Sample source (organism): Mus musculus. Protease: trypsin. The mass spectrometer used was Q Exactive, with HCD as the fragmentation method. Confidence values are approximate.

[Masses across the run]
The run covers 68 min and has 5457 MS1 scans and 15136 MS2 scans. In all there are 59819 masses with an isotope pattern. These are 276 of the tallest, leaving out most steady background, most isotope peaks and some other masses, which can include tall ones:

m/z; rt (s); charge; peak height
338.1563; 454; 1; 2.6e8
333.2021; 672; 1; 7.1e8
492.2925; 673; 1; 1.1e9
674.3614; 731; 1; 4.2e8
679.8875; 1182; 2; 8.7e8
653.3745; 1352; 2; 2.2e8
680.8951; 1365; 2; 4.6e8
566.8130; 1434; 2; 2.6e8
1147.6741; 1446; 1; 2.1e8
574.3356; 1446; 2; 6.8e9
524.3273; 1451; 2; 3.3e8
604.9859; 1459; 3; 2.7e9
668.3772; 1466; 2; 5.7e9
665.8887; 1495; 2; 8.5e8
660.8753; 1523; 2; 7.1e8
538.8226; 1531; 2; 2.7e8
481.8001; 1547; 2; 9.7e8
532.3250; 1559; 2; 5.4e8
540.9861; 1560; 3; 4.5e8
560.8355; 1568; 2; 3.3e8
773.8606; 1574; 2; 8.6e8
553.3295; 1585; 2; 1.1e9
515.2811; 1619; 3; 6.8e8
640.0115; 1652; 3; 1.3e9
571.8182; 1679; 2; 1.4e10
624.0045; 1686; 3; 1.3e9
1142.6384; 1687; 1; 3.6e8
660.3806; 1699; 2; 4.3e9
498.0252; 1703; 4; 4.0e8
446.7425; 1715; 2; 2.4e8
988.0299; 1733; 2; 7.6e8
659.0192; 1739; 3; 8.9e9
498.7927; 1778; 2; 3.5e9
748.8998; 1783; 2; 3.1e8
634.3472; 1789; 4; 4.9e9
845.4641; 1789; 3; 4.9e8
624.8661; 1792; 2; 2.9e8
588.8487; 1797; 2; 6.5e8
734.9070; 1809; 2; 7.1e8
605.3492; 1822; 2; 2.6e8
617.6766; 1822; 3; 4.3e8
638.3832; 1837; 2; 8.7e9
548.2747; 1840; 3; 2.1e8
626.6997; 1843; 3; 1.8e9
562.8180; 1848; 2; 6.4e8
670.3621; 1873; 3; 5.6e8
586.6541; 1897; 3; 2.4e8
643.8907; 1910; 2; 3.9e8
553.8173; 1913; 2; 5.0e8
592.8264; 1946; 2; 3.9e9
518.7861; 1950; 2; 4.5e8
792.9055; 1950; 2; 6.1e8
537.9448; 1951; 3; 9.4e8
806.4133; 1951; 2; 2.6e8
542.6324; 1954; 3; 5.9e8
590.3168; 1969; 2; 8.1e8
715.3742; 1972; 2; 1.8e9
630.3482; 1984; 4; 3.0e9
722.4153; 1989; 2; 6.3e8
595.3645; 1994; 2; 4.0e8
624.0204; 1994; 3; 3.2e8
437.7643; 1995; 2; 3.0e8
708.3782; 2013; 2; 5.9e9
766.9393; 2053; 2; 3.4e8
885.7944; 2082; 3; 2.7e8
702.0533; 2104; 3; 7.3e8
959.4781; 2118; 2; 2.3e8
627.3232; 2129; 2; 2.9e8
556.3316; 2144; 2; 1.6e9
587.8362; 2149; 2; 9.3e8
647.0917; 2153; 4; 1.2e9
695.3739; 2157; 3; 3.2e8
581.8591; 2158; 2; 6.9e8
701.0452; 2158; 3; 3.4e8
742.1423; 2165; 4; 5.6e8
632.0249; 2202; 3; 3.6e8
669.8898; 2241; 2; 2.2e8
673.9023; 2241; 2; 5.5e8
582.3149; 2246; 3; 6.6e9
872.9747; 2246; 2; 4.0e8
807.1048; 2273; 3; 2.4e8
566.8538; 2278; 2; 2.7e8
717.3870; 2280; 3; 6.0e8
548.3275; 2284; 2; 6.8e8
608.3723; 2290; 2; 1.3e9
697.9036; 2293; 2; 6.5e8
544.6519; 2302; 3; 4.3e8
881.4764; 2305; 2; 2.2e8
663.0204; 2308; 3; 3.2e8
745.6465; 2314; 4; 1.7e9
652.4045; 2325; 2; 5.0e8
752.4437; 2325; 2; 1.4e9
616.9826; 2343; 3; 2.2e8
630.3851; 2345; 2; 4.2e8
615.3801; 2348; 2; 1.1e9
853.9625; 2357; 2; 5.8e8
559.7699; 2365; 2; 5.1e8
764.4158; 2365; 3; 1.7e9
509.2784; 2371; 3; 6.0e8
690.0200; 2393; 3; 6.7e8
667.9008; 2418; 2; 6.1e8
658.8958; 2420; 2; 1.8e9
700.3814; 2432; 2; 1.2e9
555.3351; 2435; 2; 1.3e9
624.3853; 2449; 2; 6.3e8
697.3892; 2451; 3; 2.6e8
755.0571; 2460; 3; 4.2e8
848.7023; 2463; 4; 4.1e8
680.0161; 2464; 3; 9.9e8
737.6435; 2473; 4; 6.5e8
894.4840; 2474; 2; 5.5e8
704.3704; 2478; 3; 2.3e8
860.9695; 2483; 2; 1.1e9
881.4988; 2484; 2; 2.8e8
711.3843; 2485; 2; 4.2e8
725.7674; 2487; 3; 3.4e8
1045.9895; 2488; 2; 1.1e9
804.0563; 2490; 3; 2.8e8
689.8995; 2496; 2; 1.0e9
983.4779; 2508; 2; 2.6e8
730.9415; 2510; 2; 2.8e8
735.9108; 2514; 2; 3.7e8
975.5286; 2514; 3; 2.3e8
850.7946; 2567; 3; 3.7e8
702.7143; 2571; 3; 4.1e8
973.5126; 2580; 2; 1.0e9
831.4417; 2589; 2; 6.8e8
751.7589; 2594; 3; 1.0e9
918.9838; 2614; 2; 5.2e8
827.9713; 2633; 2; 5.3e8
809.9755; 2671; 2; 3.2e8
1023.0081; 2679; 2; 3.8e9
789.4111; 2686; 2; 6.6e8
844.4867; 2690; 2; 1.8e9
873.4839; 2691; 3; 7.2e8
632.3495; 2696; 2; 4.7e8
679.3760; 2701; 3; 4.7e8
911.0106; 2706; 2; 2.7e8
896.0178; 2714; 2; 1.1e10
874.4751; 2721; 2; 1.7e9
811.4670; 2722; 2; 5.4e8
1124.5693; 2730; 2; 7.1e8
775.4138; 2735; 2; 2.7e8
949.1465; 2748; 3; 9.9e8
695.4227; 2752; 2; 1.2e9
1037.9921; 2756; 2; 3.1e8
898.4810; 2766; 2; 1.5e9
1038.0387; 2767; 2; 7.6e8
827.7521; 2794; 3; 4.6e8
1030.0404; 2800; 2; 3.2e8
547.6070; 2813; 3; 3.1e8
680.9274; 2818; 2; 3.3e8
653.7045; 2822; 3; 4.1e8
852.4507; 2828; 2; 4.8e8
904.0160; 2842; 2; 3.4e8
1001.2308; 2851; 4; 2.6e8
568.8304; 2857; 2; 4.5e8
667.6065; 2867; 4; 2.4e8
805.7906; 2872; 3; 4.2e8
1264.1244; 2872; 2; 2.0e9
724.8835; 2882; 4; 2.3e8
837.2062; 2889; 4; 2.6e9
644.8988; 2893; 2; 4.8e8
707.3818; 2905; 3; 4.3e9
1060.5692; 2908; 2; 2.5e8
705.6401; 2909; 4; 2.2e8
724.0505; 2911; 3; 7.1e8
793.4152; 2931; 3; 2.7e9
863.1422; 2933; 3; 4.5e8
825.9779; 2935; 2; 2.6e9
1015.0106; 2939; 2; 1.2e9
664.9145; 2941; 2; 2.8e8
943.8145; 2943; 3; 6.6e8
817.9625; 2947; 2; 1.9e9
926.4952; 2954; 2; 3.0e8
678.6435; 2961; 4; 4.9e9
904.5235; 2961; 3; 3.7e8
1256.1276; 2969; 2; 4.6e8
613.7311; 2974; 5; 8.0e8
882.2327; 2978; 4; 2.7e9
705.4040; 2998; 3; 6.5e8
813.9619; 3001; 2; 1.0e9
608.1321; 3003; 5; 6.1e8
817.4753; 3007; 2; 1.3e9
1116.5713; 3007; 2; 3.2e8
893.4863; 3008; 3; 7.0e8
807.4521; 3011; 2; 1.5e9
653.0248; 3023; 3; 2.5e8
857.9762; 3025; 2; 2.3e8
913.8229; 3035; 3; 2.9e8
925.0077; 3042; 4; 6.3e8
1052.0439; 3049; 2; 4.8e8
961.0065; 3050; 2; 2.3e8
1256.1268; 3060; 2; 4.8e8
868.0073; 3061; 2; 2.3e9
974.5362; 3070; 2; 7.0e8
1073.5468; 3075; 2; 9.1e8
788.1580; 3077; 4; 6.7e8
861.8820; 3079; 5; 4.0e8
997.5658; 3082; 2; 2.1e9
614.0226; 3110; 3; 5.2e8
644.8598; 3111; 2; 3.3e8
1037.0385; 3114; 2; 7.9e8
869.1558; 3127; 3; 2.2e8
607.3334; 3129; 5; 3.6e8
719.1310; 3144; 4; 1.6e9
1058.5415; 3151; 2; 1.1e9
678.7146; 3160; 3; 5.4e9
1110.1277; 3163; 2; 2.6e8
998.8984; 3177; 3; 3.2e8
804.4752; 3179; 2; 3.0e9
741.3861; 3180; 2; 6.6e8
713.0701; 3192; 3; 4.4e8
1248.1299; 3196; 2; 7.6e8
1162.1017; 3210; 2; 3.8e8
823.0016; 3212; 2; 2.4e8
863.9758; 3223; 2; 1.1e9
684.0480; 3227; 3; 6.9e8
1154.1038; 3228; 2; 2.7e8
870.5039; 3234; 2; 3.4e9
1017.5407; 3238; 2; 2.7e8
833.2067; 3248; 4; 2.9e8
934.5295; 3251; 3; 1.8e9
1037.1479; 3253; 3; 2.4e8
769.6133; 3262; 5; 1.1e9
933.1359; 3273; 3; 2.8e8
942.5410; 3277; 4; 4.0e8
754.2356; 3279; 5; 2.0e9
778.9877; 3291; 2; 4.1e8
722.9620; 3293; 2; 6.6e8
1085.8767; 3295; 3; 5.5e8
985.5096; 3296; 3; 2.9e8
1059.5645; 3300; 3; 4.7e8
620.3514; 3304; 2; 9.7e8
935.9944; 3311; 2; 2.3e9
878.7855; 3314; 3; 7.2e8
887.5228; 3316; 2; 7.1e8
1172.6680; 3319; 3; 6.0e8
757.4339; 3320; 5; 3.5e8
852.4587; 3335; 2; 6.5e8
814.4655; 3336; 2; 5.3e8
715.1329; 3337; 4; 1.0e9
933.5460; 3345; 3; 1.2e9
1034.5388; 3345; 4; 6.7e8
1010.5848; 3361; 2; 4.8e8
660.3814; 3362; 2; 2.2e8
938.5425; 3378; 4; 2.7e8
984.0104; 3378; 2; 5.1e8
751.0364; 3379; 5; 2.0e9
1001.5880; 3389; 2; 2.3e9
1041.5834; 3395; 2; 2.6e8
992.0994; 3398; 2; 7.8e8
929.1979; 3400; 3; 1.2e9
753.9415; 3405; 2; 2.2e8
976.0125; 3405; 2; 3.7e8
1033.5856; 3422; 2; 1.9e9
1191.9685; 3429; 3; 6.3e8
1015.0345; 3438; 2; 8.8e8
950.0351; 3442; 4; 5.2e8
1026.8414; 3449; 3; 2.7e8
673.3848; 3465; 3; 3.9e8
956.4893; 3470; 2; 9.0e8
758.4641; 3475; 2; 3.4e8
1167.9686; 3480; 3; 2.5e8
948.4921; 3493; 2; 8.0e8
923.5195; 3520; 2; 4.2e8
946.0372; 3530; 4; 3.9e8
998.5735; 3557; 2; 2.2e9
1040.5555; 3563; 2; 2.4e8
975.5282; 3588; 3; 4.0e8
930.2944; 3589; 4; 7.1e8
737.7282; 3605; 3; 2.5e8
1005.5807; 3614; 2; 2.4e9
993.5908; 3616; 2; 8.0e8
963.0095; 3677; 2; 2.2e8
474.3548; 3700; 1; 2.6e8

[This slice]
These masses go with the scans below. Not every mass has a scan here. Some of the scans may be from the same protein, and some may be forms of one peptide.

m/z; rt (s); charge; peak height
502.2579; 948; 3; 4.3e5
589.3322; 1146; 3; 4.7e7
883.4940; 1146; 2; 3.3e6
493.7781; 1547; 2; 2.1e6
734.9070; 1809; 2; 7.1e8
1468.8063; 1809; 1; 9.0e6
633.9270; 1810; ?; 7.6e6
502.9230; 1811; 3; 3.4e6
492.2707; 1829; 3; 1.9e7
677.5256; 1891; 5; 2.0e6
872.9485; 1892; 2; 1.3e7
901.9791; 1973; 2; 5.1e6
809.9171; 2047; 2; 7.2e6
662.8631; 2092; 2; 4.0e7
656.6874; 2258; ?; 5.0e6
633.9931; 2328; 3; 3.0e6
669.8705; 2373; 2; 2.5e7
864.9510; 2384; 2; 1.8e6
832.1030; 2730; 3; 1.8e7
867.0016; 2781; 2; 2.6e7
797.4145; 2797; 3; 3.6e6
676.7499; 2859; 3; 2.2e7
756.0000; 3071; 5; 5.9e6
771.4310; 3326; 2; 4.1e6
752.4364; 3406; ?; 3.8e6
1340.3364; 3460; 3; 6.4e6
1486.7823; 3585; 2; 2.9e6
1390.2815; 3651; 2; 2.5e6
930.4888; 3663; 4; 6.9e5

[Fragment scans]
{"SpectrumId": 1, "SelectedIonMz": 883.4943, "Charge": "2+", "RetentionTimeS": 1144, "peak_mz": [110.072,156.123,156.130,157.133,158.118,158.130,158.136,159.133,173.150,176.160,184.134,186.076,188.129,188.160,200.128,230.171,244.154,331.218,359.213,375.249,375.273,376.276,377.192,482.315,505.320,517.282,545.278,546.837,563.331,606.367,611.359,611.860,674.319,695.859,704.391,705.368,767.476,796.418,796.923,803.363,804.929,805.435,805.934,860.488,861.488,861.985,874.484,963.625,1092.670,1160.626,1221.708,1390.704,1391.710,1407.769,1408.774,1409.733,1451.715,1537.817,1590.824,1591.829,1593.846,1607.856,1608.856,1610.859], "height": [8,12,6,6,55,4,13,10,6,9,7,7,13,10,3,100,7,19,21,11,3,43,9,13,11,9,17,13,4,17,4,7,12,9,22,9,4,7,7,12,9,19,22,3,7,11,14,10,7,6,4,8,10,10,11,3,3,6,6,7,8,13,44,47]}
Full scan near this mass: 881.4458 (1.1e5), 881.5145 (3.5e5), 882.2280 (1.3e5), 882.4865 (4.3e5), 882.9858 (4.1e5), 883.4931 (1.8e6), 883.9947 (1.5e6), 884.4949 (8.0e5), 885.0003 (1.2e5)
Fragment ions:
  376.276 y1 +K[+229.1629]
  505.320 y2 +E
  606.367 y3 +T
  963.625 y4 +K[+229.1629]
  482.315 y4++
  1092.670 y5 +E
  546.837 y5++
  1221.708 y6 +E
  611.359 y6++
  1407.769 y8 +GE
  704.391 y8++
  359.213 b1 +[+229.1629]-E
  545.278 b3 +GE
  674.319 b4 +E
  803.363 b5 +E
  1160.626 b6 +K[+229.1629]
  1390.704 b8 +TE
  695.859 b8++
  331.218 a1
  517.282 a3
  874.484 precursor-H2O++
  230.171 cleaved tag
  1391.710 b8 isotope
  1408.774 y8 isotope
Putative peptide: [+229.1629]-EGEEEK[+229.1629]TEK[+229.1629]
Match confidence: 0.99
Not ruled out: n/a

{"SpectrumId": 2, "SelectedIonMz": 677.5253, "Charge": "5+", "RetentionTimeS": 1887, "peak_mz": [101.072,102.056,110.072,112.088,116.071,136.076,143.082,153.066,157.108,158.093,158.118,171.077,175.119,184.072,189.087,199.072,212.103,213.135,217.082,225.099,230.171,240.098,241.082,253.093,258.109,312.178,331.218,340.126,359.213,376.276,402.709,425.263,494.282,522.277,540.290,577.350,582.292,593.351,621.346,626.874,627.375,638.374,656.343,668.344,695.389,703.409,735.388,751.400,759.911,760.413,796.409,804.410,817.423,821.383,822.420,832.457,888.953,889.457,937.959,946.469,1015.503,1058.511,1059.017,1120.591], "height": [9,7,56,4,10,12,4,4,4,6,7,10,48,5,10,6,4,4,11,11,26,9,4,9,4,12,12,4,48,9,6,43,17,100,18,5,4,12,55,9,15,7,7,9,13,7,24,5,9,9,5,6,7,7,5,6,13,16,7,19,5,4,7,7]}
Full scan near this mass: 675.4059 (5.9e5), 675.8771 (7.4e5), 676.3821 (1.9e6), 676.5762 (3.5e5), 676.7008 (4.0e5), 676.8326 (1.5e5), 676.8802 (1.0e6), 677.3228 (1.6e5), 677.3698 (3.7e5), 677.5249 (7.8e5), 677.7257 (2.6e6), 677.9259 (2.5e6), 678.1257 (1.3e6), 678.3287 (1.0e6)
Fragment ions:
  175.119 y1 +R
  312.178 y2 +H
  425.263 y3 +L
  213.135 y3++
  540.290 y4 +D
  668.344 y5 +Q
  796.409 y6 +Q
  1120.591 y9 +PVQ
  695.389 y11++ +IR
  759.911 y12++ +E
  817.423 y13++ +D
  888.953 y14++ +E[+14.0157]
  946.469 y15++ +D
  1058.511 y17++ +SH
  359.213 b1 +[+229.1629]-E
  522.277 b2 +Y
  621.346 b3 +V
  735.388 b4 +N
  822.420 b5 +S
  157.108 y1-H2O
  158.093 y1-NH3
  751.400 y12-NH3++
  937.959 y15-NH3++
  804.410 b5-H2O
  331.218 a1
  494.282 a2
  593.351 a3
  171.077 ST-H2O internal
  189.087 ST internal
  199.072 SE-H2O internal
  217.082 SE internal
  225.099 SH internal
  253.093 HD internal
  340.126 SHD internal
  101.072 Q immonium
  102.056 E immonium
  110.072 H immonium
  112.088 R-NH3 immonium
  136.076 Y immonium
  230.171 cleaved tag
  760.413 y12++ isotope
  889.457 y14++ isotope
  1059.017 y17++ isotope
Putative peptide: [+229.1629]-EYVNSTSEESHDE[+14.0157]DEIRPVQQQDLHR
Match confidence: 0.85
Not ruled out: n/a

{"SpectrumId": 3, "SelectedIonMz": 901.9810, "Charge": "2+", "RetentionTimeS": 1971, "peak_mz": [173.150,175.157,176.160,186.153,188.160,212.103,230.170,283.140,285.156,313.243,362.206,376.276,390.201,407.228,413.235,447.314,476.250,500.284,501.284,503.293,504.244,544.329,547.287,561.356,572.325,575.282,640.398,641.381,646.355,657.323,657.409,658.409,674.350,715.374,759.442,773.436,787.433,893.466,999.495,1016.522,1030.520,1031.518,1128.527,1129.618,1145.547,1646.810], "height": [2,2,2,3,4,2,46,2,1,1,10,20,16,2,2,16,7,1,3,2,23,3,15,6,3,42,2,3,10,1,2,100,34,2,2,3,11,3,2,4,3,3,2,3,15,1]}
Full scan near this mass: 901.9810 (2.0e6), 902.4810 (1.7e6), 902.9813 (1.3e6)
Fragment ions:
  376.276 y1 +K[+229.1629]
  447.314 y2 +A
  561.356 y3 +N
  658.409 y4 +P
  773.436 y5 +D
  1016.522 y7 +NE
  390.201 b1 +[+229.1629]-C[+57.0215]
  504.244 b2 +N
  575.282 b3 +A
  674.350 b4 +V
  787.433 b5 +I
  1030.520 b7 +NE
  1145.547 b8 +D
  544.329 y3-NH3
  640.398 y4-H2O
  641.381 y4-NH3
  999.495 y7-NH3
  657.323 b4-NH3
  1128.527 b8-NH3
  362.206 a1
  476.250 a2
  547.287 a3
  646.355 a4
  759.442 a5
  893.466 precursor-NH3++
  212.103 PN internal
  283.140 PNA internal
  285.156 NAV internal
  230.170 cleaved tag
  1031.518 b7 isotope
Putative peptide: [+229.1629]-C[+57.0215]NAVINEDPNAK[+229.1629]
Match confidence: 0.99
Not ruled out: n/a

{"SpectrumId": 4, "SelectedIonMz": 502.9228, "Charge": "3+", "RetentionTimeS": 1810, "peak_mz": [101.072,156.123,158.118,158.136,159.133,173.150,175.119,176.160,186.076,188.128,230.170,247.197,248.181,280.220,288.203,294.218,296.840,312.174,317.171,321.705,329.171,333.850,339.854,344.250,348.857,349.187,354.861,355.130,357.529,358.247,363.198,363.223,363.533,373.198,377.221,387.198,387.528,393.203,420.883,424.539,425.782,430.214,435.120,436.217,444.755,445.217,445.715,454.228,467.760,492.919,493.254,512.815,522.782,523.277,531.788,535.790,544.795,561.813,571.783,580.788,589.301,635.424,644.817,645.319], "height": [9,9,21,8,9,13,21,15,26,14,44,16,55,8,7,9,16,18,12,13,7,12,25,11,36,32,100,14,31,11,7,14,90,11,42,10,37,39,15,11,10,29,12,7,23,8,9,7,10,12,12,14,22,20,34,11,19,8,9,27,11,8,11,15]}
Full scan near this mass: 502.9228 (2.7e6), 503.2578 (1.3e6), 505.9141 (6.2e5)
Fragment ions:
  294.218 b1++ +[+229.1629]-K[+229.1629]
  358.247 b2++ +Q
  523.277 b4++ +YE[+37.9469]
  580.788 b5++ +D
  644.817 b6++ +Q
  571.783 b5-H2O++
  101.072 Q immonium
  230.170 cleaved tag
  645.319 b6++ isotope
Putative peptide: [+229.1629]-K[+229.1629]QYEDQLS + a calcium ion in place of two protons (+37.947 Da) (site open)
Match confidence: 0.40
Not ruled out: n/a

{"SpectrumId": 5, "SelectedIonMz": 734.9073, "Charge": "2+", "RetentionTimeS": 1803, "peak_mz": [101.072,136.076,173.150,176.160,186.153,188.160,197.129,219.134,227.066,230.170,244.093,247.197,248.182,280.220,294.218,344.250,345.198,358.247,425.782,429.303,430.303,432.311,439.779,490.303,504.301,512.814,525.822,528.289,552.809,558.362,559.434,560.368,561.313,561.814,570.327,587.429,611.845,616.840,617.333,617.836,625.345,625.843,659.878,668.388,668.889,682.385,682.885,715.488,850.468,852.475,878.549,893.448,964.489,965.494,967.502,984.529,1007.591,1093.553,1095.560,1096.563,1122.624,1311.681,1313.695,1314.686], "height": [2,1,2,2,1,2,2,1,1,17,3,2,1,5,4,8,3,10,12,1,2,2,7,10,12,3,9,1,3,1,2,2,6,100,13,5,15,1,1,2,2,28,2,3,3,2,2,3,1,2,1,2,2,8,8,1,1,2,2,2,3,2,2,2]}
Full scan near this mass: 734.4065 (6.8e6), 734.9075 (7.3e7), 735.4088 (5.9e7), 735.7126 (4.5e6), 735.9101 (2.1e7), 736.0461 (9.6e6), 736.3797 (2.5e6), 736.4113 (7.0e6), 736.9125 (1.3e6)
Fragment ions:
  219.134 y2 +LS
  587.429 b1 +[+229.1629]-K[+229.1629]
  715.488 b2 +Q
  878.549 b3 +Y
  1007.591 b4 +E
  504.301 b4++
  1122.624 b5 +D
  561.814 b5++
  625.843 b6++ +Q
  682.385 b7++ +L
  552.809 b5-H2O++
  616.840 b6-H2O++
  617.333 b6-NH3++
  559.434 a1
  244.093 DQ internal
  101.072 Q immonium
  136.076 Y immonium
  230.170 cleaved tag
  617.836 b6-NH3++ isotope
  682.885 b7++ isotope
Putative peptide: [+229.1629]-K[+229.1629]QYEDQLS
Match confidence: 0.99
Not ruled out: n/a

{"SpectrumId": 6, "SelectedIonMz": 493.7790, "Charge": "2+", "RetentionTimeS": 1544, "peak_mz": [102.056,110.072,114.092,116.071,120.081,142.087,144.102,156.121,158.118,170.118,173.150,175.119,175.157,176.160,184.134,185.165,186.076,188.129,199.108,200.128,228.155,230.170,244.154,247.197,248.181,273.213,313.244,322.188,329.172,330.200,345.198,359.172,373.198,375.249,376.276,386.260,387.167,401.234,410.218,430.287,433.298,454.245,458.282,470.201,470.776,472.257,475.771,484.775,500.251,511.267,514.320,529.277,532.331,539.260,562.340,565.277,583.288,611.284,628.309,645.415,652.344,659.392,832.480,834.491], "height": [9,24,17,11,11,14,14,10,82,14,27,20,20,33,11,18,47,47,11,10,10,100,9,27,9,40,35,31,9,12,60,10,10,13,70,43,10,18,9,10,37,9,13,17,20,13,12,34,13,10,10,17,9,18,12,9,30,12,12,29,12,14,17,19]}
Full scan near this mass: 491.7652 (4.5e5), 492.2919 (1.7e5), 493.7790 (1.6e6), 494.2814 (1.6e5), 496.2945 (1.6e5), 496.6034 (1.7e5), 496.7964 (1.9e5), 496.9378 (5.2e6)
Fragment ions: nothing assigned
Putative peptide: unknown

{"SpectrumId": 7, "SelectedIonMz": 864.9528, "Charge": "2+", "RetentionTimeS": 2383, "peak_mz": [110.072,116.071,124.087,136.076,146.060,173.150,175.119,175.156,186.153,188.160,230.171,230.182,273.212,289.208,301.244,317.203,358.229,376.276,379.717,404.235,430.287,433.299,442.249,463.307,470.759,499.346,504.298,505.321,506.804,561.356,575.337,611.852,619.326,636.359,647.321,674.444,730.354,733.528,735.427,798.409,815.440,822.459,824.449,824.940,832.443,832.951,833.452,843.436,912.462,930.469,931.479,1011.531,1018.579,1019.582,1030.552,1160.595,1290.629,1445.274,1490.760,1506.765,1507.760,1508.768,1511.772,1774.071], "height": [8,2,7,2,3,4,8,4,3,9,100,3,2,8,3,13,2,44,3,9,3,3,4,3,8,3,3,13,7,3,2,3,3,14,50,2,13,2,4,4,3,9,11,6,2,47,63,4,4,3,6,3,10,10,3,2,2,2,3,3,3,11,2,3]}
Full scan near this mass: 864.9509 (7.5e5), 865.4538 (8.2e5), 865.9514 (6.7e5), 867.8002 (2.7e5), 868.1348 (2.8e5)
Fragment ions:
  376.276 y1 +K[+229.1629]
  505.321 y2 +E
  636.359 y3 +M
  735.427 y4 +V
  822.459 y5 +S
  317.203 b1 +[+229.1629]-S
  404.235 b2 +S
  647.321 b4 +QD
  1018.579 y7-CH4SO
  730.354 b5-CH4SO
  843.436 b6-CH4SO
  930.469 b7-CH4SO
  289.208 a1
  504.298 a3
  619.326 a4
  832.951 precursor-CH4SO++
  230.171 cleaved tag
  833.452 precursor-CH4SO++ isotope
  1019.582 y7-CH4SO isotope
Putative peptide: [+229.1629]-SSQDM[+15.9949]LSVMEK[+229.1629]
Match confidence: 0.99
Not ruled out: n/a

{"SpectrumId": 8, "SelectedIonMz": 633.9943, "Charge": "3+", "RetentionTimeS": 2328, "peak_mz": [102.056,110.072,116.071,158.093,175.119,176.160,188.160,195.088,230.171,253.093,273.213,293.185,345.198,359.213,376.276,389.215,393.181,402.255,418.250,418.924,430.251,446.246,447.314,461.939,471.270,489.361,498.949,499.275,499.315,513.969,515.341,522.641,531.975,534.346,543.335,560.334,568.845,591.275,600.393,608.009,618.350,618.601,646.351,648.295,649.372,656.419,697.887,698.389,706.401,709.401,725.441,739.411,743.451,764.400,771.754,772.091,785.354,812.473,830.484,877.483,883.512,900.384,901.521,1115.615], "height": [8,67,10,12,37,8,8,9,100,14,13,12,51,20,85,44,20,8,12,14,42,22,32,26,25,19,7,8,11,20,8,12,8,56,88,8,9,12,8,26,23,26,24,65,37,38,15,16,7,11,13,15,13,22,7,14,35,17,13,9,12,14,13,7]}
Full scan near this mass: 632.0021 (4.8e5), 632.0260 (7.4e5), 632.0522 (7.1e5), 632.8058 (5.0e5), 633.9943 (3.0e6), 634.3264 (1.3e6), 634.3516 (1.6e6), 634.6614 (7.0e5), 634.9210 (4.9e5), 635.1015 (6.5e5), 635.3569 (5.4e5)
Fragment ions:
  175.119 y1 +R
  389.215 y3 +E[+14.0157]A
  591.275 y5 +SD
  648.295 y6 +G
  785.354 y7 +H
  393.181 y7++
  900.384 y8 +D
  359.213 b1 +[+229.1629]-E
  430.251 b2 +A
  543.335 b3 +L
  656.419 b4 +L
  743.451 b5 +S
  830.484 b6 +S
  901.521 b7 +A
  1115.615 b9 +VD
  158.093 y1-NH3
  725.441 b5-H2O
  812.473 b6-H2O
  883.512 b7-H2O
  646.351 b11-H2O++
  402.255 a2
  515.341 a3
  195.088 HG internal
  253.093 DH internal
  102.056 E immonium
  110.072 H immonium
  230.171 cleaved tag
Putative peptide: [+229.1629]-EALLSSAVDHGSDE[+14.0157]AR
Match confidence: 0.85
Not ruled out: n/a

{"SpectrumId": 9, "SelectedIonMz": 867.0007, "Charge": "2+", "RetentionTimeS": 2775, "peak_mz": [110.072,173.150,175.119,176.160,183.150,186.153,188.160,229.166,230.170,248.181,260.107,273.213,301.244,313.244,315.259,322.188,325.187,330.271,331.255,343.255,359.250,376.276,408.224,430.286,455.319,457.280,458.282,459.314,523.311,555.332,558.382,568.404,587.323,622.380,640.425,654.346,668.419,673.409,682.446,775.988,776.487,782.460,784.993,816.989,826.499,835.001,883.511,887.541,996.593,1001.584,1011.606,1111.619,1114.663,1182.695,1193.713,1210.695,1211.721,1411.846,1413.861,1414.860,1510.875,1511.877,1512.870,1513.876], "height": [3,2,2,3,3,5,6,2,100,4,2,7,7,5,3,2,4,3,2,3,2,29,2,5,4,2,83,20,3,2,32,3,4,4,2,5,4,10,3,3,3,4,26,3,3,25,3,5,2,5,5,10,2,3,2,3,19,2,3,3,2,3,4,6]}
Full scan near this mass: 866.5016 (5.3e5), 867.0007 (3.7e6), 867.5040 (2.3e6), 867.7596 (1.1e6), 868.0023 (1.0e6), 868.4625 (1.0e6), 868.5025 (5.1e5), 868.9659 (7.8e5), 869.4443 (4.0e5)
Fragment ions:
  376.276 y1 +K[+229.1629]
  523.311 y2 +M[+15.9949]
  622.380 y3 +V
  458.282 b1 +[+229.1629]-K[+100.0160]
  555.332 b2 +P
  668.419 b3 +L
  782.460 b4 +N
  883.511 b5 +T
  996.593 b6 +L
  1111.619 b7 +D
  1210.695 b8 +V
  359.250 y1-NH3
  459.314 y2-CH4SO
  558.382 y3-CH4SO
  673.409 y4-CH4SO
  887.541 y6-CH4SO
  1001.584 y7-CH4SO
  1114.663 y8-CH4SO
  1211.721 y9-CH4SO
  430.286 a1
  640.425 a3
  1182.695 a8
  835.001 precursor-CH4SO++
  325.187 PLN internal
  654.346 PLNTLD internal
  230.170 cleaved tag
Putative peptide: [+229.1629]-K[+100.0160]PLNTLDVM[+15.9949]K[+229.1629]
Match confidence: 0.90
Not ruled out: n/a

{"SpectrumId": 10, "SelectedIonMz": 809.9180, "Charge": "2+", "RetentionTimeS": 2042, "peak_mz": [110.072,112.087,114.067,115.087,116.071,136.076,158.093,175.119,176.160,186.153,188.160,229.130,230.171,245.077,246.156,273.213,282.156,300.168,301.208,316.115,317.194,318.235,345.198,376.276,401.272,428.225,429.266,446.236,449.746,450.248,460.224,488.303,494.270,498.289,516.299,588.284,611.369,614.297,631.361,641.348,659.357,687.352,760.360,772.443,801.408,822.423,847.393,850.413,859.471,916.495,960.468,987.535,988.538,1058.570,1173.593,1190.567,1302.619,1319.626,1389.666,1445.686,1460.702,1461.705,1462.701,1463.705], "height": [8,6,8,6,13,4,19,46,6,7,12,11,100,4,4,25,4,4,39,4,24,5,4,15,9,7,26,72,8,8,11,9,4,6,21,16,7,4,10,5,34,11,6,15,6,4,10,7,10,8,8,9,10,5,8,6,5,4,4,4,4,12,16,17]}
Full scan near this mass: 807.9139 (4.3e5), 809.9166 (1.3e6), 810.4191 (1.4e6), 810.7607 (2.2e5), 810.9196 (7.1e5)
Fragment ions:
  175.119 y1 +R
  246.156 y2 +A
  317.194 y3 +A
  446.236 y4 +E
  760.360 y8
  847.393 y9 +S
  960.468 y10 +L
  1190.567 y12 +SE[+14.0157]
  301.208 b1 +[+229.1629]-A
  429.266 b2 +Q
  516.299 b3 +S
  659.357 b4 +E[+14.0157]
  772.443 b5 +L
  859.471 b6 +S
  916.495 b7 +G
  987.535 b8 +A
  1058.570 b9 +A
  1173.593 b10 +D
  158.093 y1-NH3
  229.130 y2-NH3
  300.168 y3-NH3
  428.225 y4-H2O
  498.289 b3-H2O
  641.348 b4-H2O
  273.213 a1
  401.272 a2
  488.303 a3
  631.361 a4
  801.408 precursor-NH3++
  245.077 DE internal
  316.115 ADE internal
  112.087 R-NH3 immonium
  230.171 cleaved tag
  988.538 b8 isotope
Putative peptide: [+229.1629]-AQSE[+14.0157]LSGAADEAAR
Match confidence: 0.90
Not ruled out: n/a

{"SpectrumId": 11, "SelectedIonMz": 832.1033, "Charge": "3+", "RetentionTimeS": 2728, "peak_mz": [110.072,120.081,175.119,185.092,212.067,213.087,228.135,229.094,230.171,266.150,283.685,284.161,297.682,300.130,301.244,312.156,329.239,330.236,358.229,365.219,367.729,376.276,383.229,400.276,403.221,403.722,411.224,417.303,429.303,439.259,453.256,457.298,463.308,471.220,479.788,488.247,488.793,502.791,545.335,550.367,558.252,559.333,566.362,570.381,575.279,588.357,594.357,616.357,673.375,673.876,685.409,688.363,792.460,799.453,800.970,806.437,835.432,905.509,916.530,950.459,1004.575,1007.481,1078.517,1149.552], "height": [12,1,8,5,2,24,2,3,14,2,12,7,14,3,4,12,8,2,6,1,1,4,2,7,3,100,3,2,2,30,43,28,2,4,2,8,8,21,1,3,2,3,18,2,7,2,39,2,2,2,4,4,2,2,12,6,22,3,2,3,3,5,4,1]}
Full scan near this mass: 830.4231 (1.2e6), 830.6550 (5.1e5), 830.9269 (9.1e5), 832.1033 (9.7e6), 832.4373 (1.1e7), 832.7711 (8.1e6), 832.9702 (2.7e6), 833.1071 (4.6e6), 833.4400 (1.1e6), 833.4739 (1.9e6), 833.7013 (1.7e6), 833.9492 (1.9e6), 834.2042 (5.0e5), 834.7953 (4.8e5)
Fragment ions:
  175.119 y1 +R
  488.247 y4 +PSE
  575.279 y5 +S
  688.363 y6 +I
  835.432 y7 +F
  950.459 y8 +N[+0.9840]
  1007.481 y9 +G
  1078.517 y10 +A
  1149.552 y11 +A
  329.239 b1 +[+229.1629]-V
  400.276 b2 +A
  457.298 b3 +G
  594.357 b4 +H
  297.682 b4++
  806.437 b6 +PD
  403.722 b6++
  905.509 b7 +V
  453.256 b7++
  1004.575 b8 +V
  502.791 b8++
  559.333 b9++ +I
  616.357 b10++ +N
  673.375 b11++ +N
  471.220 y4-NH3
  558.252 y5-NH3
  301.244 a1
  429.303 a3
  566.362 a4
  185.092 SP internal
  213.087 PD internal
  228.135 IN internal
  229.094 NN internal
  300.130 NNA internal
  312.156 PDV internal
  411.224 PDVV internal
  110.072 H immonium
  120.081 F immonium
  230.171 cleaved tag
  673.876 b11++ isotope
Putative peptide: [+229.1629]-VAGHPDVVINNAAGN[+0.9840]FISPSER
Match confidence: 0.99
Not ruled out: n/a

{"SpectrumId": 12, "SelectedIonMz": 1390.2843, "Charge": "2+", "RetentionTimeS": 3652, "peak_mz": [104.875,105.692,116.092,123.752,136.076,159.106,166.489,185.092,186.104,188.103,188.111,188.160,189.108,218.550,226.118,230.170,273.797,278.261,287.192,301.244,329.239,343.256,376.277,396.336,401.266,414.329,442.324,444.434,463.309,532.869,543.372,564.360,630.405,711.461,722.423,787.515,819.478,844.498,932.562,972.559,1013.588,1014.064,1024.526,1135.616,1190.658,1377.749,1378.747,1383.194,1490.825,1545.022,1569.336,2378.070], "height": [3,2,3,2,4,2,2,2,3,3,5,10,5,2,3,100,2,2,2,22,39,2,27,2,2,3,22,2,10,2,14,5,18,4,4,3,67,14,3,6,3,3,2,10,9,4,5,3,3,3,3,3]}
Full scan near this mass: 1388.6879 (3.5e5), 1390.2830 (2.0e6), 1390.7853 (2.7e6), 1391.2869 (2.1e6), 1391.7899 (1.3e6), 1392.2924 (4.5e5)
Fragment ions:
  376.277 y1 +K[+229.1629]
  463.309 y2 +S
  564.360 y3 +T
  722.423 y5 +GT
  819.478 y6 +P
  932.562 y7 +L
  1190.658 y10 +GNS
  329.239 b1 +[+229.1629]-V
  442.324 b2 +L
  543.372 b3 +T
  630.405 b4 +S
  844.498 b6 +VD
  972.559 b7 +Q
  1135.616 b8 +Y
  1377.749 b10 +LE
  1490.825 b11 +L
  711.461 b5-H2O
  301.244 a1
  414.329 a2
  136.076 Y immonium
  230.170 cleaved tag
  1378.747 b10 isotope
Putative peptide: [+229.1629]-VLTSVDQYLELVGNSLPGTTSK[+229.1629]
Match confidence: 0.99
Not ruled out: n/a

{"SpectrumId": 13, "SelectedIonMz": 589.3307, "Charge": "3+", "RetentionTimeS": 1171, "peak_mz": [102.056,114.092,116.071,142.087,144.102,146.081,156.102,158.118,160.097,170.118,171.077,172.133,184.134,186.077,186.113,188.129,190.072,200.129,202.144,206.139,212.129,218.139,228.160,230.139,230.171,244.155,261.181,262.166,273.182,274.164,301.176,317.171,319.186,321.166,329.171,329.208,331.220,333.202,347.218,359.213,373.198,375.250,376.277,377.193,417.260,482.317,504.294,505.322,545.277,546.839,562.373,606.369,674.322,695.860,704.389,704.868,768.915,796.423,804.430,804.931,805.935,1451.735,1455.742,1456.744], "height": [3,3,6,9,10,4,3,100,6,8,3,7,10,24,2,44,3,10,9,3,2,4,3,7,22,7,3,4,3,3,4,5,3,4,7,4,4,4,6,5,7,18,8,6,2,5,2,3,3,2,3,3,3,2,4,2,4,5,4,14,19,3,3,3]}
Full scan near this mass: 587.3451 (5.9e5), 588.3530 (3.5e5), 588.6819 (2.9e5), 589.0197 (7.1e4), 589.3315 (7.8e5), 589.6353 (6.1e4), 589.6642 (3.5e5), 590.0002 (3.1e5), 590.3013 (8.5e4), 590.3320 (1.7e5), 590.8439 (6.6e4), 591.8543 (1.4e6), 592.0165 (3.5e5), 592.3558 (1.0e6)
The same neutral mass as scan 1, at another charge and at about the same time. Recurring here: that scan's b4, b8++, y1, y2, y3, y4++, y5++ and y8++.
Fragment ions:
  376.277 y1 +K[+229.1629]
  505.322 y2 +E
  606.369 y3 +T
  482.317 y4++ +K[+229.1629]
  546.839 y5++ +E
  704.389 y8++ +GEE
  359.213 b1 +[+229.1629]-E
  545.277 b3 +GE
  674.322 b4 +E
  695.860 b8++
  244.155 y2-H2O++
  331.220 a1
  102.056 E immonium
  230.171 cleaved tag
Putative peptide: [+229.1629]-EGEEEK[+229.1629]TEK[+229.1629]
Match confidence: 0.90
Not ruled out: n/a

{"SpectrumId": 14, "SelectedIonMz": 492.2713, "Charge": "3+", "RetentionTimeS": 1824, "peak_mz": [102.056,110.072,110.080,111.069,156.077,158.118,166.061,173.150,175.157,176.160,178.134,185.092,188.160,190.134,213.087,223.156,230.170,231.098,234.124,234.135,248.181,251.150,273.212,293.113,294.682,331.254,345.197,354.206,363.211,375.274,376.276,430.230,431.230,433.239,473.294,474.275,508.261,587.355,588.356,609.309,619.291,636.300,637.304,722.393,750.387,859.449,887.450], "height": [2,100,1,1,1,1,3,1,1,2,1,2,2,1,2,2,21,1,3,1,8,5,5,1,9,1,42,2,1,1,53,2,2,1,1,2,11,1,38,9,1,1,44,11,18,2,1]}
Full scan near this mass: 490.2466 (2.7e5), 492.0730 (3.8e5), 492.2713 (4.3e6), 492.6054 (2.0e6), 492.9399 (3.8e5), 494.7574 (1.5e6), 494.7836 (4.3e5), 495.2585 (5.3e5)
Fragment ions:
  376.276 y1 +K[+229.1629]
  588.356 y3 +PD
  294.682 y3++
  363.211 y4++ +H
  345.197 b1 +[+229.1629]-N[+0.9840]
  508.261 b2 +Y
  637.304 b3 +E
  750.387 b4 +L
  887.450 b5 +H
  473.294 y2-H2O
  474.275 y2-NH3
  354.206 y4-H2O++
  619.291 b3-H2O
  609.309 a3
  722.393 a4
  859.449 a5
  185.092 PD-CO internal
  213.087 PD internal
  223.156 LH-CO internal
  251.150 LH internal
  293.113 YE internal
  102.056 E immonium
  110.072 H immonium
  230.170 cleaved tag
Putative peptide: [+229.1629]-N[+0.9840]YELHPDK[+229.1629]
Match confidence: 0.99
Not ruled out: n/a

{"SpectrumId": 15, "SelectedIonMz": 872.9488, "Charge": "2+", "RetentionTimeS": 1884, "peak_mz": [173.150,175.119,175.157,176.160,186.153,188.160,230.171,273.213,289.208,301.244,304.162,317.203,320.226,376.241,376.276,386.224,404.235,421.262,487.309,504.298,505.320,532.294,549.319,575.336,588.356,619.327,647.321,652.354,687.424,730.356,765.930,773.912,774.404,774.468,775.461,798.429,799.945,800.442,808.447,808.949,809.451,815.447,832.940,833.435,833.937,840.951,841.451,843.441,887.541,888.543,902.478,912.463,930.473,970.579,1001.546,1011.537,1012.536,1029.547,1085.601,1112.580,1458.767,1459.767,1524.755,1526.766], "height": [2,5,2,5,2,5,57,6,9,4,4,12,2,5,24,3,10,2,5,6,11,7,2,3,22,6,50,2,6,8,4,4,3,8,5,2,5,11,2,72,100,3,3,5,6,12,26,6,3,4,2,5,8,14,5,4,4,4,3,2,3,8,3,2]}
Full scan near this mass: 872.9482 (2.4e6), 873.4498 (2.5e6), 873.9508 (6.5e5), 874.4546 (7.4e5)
Compared with scan 7, the neutral mass is about 15.99 Da heavier. Shared peaks include that scan's b1, b2, b4, y1 and y2. Moved by the same mass: that scan's y3 to 652.354.
Fragment ions:
  376.276 y1 +K[+229.1629]
  505.320 y2 +E
  652.354 y3 +M[+15.9949]
  317.203 b1 +[+229.1629]-S
  404.235 b2 +S
  532.294 b3 +Q
  647.321 b4 +D
  487.309 y2-H2O
  588.356 y3-CH4SO
  687.424 y4-CH4SO
  887.541 y6-CH4SO
  386.224 b2-H2O
  730.356 b5-CH4SO
  843.441 b6-CH4SO
  930.473 b7-CH4SO
  1029.547 b8-CH4SO
  289.208 a1
  376.241 a2
  504.298 a3
  619.327 a4
  840.951 precursor-CH4SO++
  230.171 cleaved tag
  888.543 y6-CH4SO isotope
Putative peptide: [+229.1629]-SSQDM[+15.9949]LSVM[+15.9949]EK[+229.1629]
Match confidence: 0.99
Not ruled out: n/a

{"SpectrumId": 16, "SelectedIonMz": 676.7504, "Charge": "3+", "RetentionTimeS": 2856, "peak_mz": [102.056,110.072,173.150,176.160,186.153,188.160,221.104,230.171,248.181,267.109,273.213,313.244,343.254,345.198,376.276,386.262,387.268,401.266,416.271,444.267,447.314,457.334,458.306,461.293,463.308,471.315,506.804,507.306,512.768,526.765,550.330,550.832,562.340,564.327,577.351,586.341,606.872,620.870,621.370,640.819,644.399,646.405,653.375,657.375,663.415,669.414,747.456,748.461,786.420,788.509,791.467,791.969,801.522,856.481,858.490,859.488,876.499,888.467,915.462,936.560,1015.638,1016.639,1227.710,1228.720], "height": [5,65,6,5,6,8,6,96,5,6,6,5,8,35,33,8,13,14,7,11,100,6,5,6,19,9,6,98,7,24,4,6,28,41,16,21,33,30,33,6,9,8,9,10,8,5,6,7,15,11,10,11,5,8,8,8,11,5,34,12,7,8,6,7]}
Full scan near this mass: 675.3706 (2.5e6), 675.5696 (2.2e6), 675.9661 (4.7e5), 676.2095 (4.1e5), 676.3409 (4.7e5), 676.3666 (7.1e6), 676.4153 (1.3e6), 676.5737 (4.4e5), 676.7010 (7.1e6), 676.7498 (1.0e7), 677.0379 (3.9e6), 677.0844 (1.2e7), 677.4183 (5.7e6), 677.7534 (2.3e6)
Fragment ions:
  376.276 y1 +K[+229.1629]
  447.314 y2 +A
  562.340 y3 +D
  788.509 y5 +LL
  1015.638 y7 +NL
  1227.710 y9 +PD
  345.198 b1 +[+229.1629]-D
  444.267 b2 +V
  801.522 b3 +K[+229.1629]
  401.266 b3++
  507.306 b5++ +PD
  564.327 b6++ +N
  620.870 b7++ +L
  791.467 b10++ +LLD
  416.271 a2
  457.334 VK[+229.1629] internal
  669.414 VK[+229.1629]PD internal
  230.171 cleaved tag
  621.370 b7++ isotope
  791.969 b10++ isotope
  1016.639 y7 isotope
  1228.720 y9 isotope
Putative peptide: [+229.1629]-DVK[+229.1629]PDNLLLDAK[+229.1629]
Match confidence: 0.99
Not ruled out: n/a

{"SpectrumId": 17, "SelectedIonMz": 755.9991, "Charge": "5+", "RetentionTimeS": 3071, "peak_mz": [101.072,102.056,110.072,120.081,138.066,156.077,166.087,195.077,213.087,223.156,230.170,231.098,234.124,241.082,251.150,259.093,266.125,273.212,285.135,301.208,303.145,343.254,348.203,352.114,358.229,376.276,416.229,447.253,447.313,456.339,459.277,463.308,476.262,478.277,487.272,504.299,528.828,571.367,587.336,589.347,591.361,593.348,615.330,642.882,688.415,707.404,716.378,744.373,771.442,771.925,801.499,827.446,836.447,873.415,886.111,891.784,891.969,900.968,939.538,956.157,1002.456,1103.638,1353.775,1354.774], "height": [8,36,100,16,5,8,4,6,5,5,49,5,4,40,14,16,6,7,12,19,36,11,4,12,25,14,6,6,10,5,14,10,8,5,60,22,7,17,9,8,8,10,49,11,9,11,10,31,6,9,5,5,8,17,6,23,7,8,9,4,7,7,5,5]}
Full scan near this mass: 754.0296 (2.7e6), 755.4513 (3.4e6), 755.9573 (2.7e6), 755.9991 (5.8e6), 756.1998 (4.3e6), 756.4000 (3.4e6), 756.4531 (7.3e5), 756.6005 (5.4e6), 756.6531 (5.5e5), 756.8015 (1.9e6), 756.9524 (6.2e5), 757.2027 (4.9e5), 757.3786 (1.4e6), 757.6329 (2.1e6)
Fragment ions:
  166.087 y1 +F
  303.145 y2 +H
  416.229 y3 +L
  447.253 y7++
  1103.638 y9 +PL
  301.208 b1 +[+229.1629]-A
  358.229 b2 +G
  487.272 b3 +E
  615.330 b4 +Q
  744.373 b5 +E
  873.415 b6 +E
  1002.456 b7 +E
  891.784 b17+++
  285.135 y2-H2O
  273.212 a1
  459.277 a3
  587.336 a4
  716.378 a5
  213.087 PD internal
  223.156 LH-CO internal
  231.098 EE-CO internal
  241.082 EE-H2O internal
  251.150 LH internal
  259.093 EE internal
  266.125 HQ internal
  348.203 PLH internal
  476.262 PLHQ internal
  478.277 HQLV internal
  589.347 PLHQL internal
  688.415 PLHQLV internal
  101.072 Q immonium
  102.056 E immonium
  110.072 H immonium
  120.081 F immonium
  230.170 cleaved tag
Putative peptide: [+229.1629]-AGEQEEEEEEVEEK[+229.1629]K[+229.1629]PDPLHQLVLHF
Match confidence: 0.90
Not ruled out: n/a

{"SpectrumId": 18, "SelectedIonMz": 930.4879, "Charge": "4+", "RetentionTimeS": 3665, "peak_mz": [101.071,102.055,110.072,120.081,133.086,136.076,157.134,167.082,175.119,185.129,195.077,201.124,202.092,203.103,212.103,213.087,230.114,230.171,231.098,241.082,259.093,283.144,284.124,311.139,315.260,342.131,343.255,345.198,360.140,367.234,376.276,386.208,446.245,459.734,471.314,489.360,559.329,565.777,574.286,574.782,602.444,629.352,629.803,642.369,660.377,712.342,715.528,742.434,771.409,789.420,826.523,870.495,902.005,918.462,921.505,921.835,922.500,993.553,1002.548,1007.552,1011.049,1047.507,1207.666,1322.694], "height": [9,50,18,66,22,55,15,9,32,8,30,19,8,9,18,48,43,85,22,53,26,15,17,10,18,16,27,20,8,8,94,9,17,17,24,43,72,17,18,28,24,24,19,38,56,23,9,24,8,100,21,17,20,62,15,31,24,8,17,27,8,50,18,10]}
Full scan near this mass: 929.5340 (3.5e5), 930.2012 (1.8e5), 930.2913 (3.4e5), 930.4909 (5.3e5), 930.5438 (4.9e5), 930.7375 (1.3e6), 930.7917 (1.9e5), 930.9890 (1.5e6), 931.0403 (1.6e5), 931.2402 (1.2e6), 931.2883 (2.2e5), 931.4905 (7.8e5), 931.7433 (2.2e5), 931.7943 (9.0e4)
Fragment ions:
  175.119 y1 +R
  629.352 y5
  742.434 y6 +L
  870.495 y7 +Q
  1007.552 y8 +H
  1207.666 y10 +SI
  1322.694 y11 +D
  345.198 b1 +[+229.1629]-D
  446.245 b2 +T
  559.329 b3 +L
  660.377 b4 +T
  789.420 b5 +E
  918.462 b6 +E
  1047.507 b7 +E
  902.005 y16-NH3++
  642.369 b4-H2O
  771.409 b5-H2O
  157.134 IA-CO internal
  185.129 IA internal
  201.124 TV internal
  203.103 TE-CO internal
  212.103 TQ-H2O internal
  213.087 TE-H2O internal
  230.114 TQ internal
  231.098 TE internal
  241.082 EE-H2O internal
  259.093 EE internal
  283.144 FY-CO internal
  311.139 FY internal
  342.131 TEE-H2O internal
  360.140 TEE internal
  101.071 Q immonium
  102.055 E immonium
  110.072 H immonium
  120.081 F immonium
  136.076 Y immonium
  230.171 cleaved tag
Putative peptide: [+229.1629]-DTLTEEETQFYIAETVLAIDSIHQLGFIHR
Match confidence: 0.90
Not ruled out: n/a

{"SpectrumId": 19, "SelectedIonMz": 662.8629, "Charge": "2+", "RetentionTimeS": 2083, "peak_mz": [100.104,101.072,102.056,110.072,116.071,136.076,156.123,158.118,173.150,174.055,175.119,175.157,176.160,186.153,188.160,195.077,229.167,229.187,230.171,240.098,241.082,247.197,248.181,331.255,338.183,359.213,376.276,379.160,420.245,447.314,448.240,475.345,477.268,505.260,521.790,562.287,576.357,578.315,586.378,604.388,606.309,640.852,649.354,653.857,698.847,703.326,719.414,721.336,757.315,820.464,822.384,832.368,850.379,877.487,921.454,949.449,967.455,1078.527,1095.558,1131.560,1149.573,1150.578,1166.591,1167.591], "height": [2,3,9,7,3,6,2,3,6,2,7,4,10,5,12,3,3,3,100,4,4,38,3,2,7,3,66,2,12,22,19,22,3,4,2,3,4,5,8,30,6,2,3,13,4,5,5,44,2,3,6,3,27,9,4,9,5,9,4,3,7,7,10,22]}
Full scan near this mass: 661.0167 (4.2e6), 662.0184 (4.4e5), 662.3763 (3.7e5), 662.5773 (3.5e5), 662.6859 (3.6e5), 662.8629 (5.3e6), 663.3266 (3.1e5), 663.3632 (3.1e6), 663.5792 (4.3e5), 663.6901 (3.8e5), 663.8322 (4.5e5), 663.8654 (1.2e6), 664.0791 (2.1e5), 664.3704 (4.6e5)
Fragment ions:
  376.276 y1 +K[+229.1629]
  604.388 y3 +LD
  719.414 y4 +D
  820.464 y5 +T
  505.260 b2 +[+229.1629]-M[+15.9949]Q
  606.309 b3 +T
  721.336 b4 +D
  949.449 b6 +LD
  586.378 y3-H2O
  703.326 b4-H2O
  477.268 a2
  578.315 a3
  921.454 a6
  653.857 precursor-H2O++
  101.072 Q immonium
  230.171 cleaved tag
Putative peptide: [+229.1629]-M[+15.9949]QTDLDK[+229.1629]
Match confidence: 0.40
Not ruled out: n/a

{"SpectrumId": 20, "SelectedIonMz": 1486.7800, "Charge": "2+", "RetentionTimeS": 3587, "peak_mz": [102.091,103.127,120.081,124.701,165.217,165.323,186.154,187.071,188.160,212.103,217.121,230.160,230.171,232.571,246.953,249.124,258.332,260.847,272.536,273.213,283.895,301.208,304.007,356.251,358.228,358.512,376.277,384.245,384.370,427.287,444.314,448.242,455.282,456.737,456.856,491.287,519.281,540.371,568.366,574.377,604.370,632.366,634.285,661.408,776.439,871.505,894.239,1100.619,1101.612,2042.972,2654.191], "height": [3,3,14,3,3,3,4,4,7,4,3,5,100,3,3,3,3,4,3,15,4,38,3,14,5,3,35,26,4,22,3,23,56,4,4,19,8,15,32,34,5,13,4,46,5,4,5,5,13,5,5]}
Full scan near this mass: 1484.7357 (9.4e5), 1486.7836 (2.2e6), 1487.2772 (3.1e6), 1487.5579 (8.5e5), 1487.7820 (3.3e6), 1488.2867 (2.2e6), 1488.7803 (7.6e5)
Fragment ions:
  376.277 y1 +K[+229.1629]
  574.377 y3 +PT
  661.408 y4 +S
  776.439 y5 +D
  1100.619 y8 +PNI
  301.208 b1 +[+229.1629]-A
  448.242 b2 +M[+15.9949]
  519.281 b3 +A
  632.366 b4 +L
  871.505 y6-H2O
  384.245 b2-CH4SO
  455.282 b3-CH4SO
  568.366 b4-CH4SO
  273.213 a1
  491.287 a3
  604.370 a4
  120.081 F immonium
  230.171 cleaved tag
Putative peptide: [+229.1629]-AM[+15.9949]ALPSSGEGLAFFTFPNIDSPTK[+229.1629]
Match confidence: 0.90
Not ruled out: n/a

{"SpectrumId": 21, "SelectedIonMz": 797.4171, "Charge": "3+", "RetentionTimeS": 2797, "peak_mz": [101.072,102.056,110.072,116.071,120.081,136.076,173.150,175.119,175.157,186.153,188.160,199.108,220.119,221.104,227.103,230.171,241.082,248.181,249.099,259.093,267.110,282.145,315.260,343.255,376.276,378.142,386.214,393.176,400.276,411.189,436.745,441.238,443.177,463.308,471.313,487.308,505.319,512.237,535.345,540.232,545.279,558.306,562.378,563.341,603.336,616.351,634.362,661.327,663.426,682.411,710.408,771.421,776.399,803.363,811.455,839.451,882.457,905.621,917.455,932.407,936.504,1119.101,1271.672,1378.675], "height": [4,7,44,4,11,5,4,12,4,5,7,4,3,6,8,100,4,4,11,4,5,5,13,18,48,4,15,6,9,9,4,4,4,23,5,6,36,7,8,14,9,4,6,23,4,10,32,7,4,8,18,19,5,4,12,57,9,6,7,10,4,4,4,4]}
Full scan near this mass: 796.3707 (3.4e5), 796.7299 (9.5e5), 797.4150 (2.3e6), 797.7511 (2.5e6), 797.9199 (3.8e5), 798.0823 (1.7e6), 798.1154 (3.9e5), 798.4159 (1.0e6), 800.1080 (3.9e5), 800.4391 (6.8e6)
Fragment ions:
  376.276 y1 +K[+229.1629]
  505.319 y2 +E
  634.362 y3 +E
  771.421 y4 +H
  386.214 y4++
  776.399 y11++
  343.255 b1 +[+229.1629]-I
  400.276 b2 +G
  563.341 b3 +Y
  710.408 b4 +F
  839.451 b5 +E
  936.504 b6 +P
  1378.675 b10
  487.308 y2-H2O
  616.351 y3-H2O
  882.457 y5-NH3
  441.238 y5-H2O++
  315.260 a1
  535.345 a3
  682.411 a4
  811.455 a5
  199.108 EP-CO internal
  227.103 EP internal
  241.082 EE-H2O internal
  249.099 HE-H2O internal
  259.093 EE internal
  267.110 HE internal
  282.145 PPS internal
  411.189 EPPS internal
  443.177 PSEE internal
  540.232 PPSEE internal
  101.072 Q immonium
  102.056 E immonium
  110.072 H immonium
  120.081 F immonium
  136.076 Y immonium
  230.171 cleaved tag
Putative peptide: [+229.1629]-IGYFEPPSEELQHEEK[+229.1629]
Match confidence: 0.99
Not ruled out: n/a

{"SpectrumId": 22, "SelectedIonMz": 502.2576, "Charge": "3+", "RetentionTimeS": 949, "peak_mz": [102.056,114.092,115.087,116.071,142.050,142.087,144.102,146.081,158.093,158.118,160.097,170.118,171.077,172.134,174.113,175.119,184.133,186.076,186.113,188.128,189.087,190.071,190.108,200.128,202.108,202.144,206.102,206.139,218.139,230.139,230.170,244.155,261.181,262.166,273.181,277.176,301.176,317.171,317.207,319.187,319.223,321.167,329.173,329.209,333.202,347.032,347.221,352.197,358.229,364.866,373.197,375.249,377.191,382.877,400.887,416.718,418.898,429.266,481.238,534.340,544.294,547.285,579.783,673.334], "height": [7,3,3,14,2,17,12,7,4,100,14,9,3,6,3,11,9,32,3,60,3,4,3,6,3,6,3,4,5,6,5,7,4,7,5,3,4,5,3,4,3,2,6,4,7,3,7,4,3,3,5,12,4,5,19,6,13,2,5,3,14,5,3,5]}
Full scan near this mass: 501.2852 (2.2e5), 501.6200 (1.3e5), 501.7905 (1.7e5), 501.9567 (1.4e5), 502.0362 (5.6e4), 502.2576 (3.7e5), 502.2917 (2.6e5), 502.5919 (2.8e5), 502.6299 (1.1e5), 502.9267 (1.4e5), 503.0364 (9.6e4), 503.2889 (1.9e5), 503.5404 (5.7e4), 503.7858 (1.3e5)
Fragment ions:
  175.119 y1 +R
  547.285 y5
  352.197 y6++ +R
  416.718 y7++ +E
  481.238 y8++ +E
  358.229 b2 +[+229.1629]-AG
  429.266 b3 +A
  544.294 b4 +D
  673.334 b5 +E
  579.783 b9++
  158.093 y1-NH3
  102.056 E immonium
  230.170 cleaved tag
Putative peptide: [+229.1629]-AGADEERAETAR
Match confidence: 0.90
Not ruled out: n/a

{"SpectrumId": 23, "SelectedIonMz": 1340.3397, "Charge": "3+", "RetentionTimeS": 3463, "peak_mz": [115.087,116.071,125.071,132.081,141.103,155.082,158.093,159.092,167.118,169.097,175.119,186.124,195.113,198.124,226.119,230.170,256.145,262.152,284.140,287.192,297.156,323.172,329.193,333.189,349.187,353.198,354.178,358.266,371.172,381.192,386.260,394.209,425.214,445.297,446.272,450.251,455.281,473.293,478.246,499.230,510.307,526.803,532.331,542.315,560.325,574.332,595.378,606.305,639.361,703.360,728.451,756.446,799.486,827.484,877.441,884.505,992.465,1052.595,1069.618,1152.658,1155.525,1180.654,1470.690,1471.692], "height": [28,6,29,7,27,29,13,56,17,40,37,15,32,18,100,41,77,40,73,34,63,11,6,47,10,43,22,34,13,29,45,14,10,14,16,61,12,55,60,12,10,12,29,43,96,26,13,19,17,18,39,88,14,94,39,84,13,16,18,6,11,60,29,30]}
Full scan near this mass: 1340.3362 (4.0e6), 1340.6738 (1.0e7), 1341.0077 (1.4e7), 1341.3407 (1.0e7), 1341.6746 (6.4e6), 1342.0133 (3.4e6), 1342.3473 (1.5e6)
Fragment ions:
  175.119 y1 +R
  262.152 y2 +S
  333.189 y3 +A
  446.272 y4 +I
  574.332 y5 +Q
  877.441 y8 +SSE
  992.465 y9 +D
  1155.525 y10 +Y
  1470.690 y13 +PAF
  287.192 b1 +[+229.1629]-G
  386.260 b2 +V
  473.293 b3 +S
  560.325 b4 +S
  756.446 b6 +PV
  827.484 b7 +A
  884.505 b8 +G
  1052.595 b10 +PA
  1180.654 b11 +Q
  158.093 y1-NH3
  455.281 b3-H2O
  542.315 b4-H2O
  639.361 b5-H2O
  358.266 a2
  445.297 a3
  532.331 a4
  728.451 a6
  799.486 a7
  1152.658 a11
  141.103 PA-CO internal
  155.082 GP internal
  167.118 PP-CO internal
  169.097 PA internal
  195.113 PP internal
  198.124 QP-CO internal
  226.119 QP internal
  256.145 PW-CO internal
  284.140 PW internal
  297.156 PAQ internal
  323.172 QPP internal
  354.178 GPAQ internal
  371.172 PWS internal
  381.192 PPW internal
  394.209 PAQP internal
  478.246 PPPW internal
  499.230 PWSQ internal
  606.305 PPWPQ internal
  703.360 PPPWPQ internal
  159.092 W immonium
  230.170 cleaved tag
  1471.692 y13 isotope
Putative peptide: [+229.1629]-GVSSPVAGPAQPPPWPQPAPWSQPAFYDSSEQIASR
Match confidence: 0.99
Not ruled out: n/a

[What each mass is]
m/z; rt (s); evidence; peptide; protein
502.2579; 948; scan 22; [+229.1629]-AGADEERAETAR; Cct2
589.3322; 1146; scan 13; [+229.1629]-EGEEEK[+229.1629]TEK[+229.1629]; Ryr1
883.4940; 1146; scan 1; [+229.1629]-EGEEEK[+229.1629]TEK[+229.1629]; Ryr1
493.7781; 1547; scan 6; unknown; -
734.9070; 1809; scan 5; [+229.1629]-K[+229.1629]QYEDQLS; Ryr1
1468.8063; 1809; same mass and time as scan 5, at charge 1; [+229.1629]-K[+229.1629]QYEDQLS; Ryr1
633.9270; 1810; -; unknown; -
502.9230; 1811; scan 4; [+229.1629]-K[+229.1629]QYEDQLS with a calcium ion in place of two protons (+37.947 Da); the site is not settled (only a guess); Ryr1, if the peptide is right
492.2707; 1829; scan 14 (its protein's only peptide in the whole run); [+229.1629]-N[+0.9840]YELHPDK[+229.1629]; Ctsd (rests on one peptide)
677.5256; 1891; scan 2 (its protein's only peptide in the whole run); [+229.1629]-EYVNSTSEESHDE[+14.0157]DEIRPVQQQDLHR; Atad1 (rests on one peptide)
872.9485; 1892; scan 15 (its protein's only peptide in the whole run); [+229.1629]-SSQDM[+15.9949]LSVM[+15.9949]EK[+229.1629]; Serping1 (rests on one peptide)
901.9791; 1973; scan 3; [+229.1629]-C[+57.0215]NAVINEDPNAK[+229.1629]; Kif1b (or a close relative)
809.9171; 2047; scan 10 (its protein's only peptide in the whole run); [+229.1629]-AQSE[+14.0157]LSGAADEAAR; Atp5f1d (rests on one peptide)
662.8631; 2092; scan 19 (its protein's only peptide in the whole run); [+229.1629]-M[+15.9949]QTDLDK[+229.1629] (only a guess); Cenpe, if the peptide is right (rests on one peptide)
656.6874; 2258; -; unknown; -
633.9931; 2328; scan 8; [+229.1629]-EALLSSAVDHGSDE[+14.0157]AR; Cct2
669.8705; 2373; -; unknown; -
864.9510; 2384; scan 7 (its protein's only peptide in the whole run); [+229.1629]-SSQDM[+15.9949]LSVMEK[+229.1629]; Serping1 (rests on one peptide)
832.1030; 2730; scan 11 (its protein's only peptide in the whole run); [+229.1629]-VAGHPDVVINNAAGN[+0.9840]FISPSER; Decr1 (rests on one peptide)
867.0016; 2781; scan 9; [+229.1629]-K[+100.0160]PLNTLDVM[+15.9949]K[+229.1629]; Synpo2
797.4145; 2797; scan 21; [+229.1629]-IGYFEPPSEELQHEEK[+229.1629]; Ryr1
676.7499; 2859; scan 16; [+229.1629]-DVK[+229.1629]PDNLLLDAK[+229.1629]; Stk38l
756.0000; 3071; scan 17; [+229.1629]-AGEQEEEEEEVEEK[+229.1629]K[+229.1629]PDPLHQLVLHF; Ryr1
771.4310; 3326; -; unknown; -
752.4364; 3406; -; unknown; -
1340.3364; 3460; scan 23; [+229.1629]-GVSSPVAGPAQPPPWPQPAPWSQPAFYDSSEQIASR; Synpo2
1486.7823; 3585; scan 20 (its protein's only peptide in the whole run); [+229.1629]-AM[+15.9949]ALPSSGEGLAFFTFPNIDSPTK[+229.1629]; Hmox1 (rests on one peptide)
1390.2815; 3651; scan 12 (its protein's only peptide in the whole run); [+229.1629]-VLTSVDQYLELVGNSLPGTTSK[+229.1629]; Niban2 (rests on one peptide)
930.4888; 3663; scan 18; [+229.1629]-DTLTEEETQFYIAETVLAIDSIHQLGFIHR; -

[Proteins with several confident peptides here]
- Scans 1, 5, 13, 17 and 21: 4 peptides of Ryanodine receptor 1 (Ryr1, E9PZQ0). These scans cover residues 450-465, 2829-2837, 3681-3706 and 5028-5035 of its 5035 residues. Scan 4 may belong here too.
- Scans 8 and 22: 2 peptides of T-complex protein 1 subunit beta (Cct2, P80314). These scans cover residues 14-25 and 139-154 of its 535 residues.
- Scans 9 and 23: 2 peptides of Synaptopodin-2 (Synpo2, Q91YE8). These scans cover residues 627-662 and 950-959 of its 1087 residues.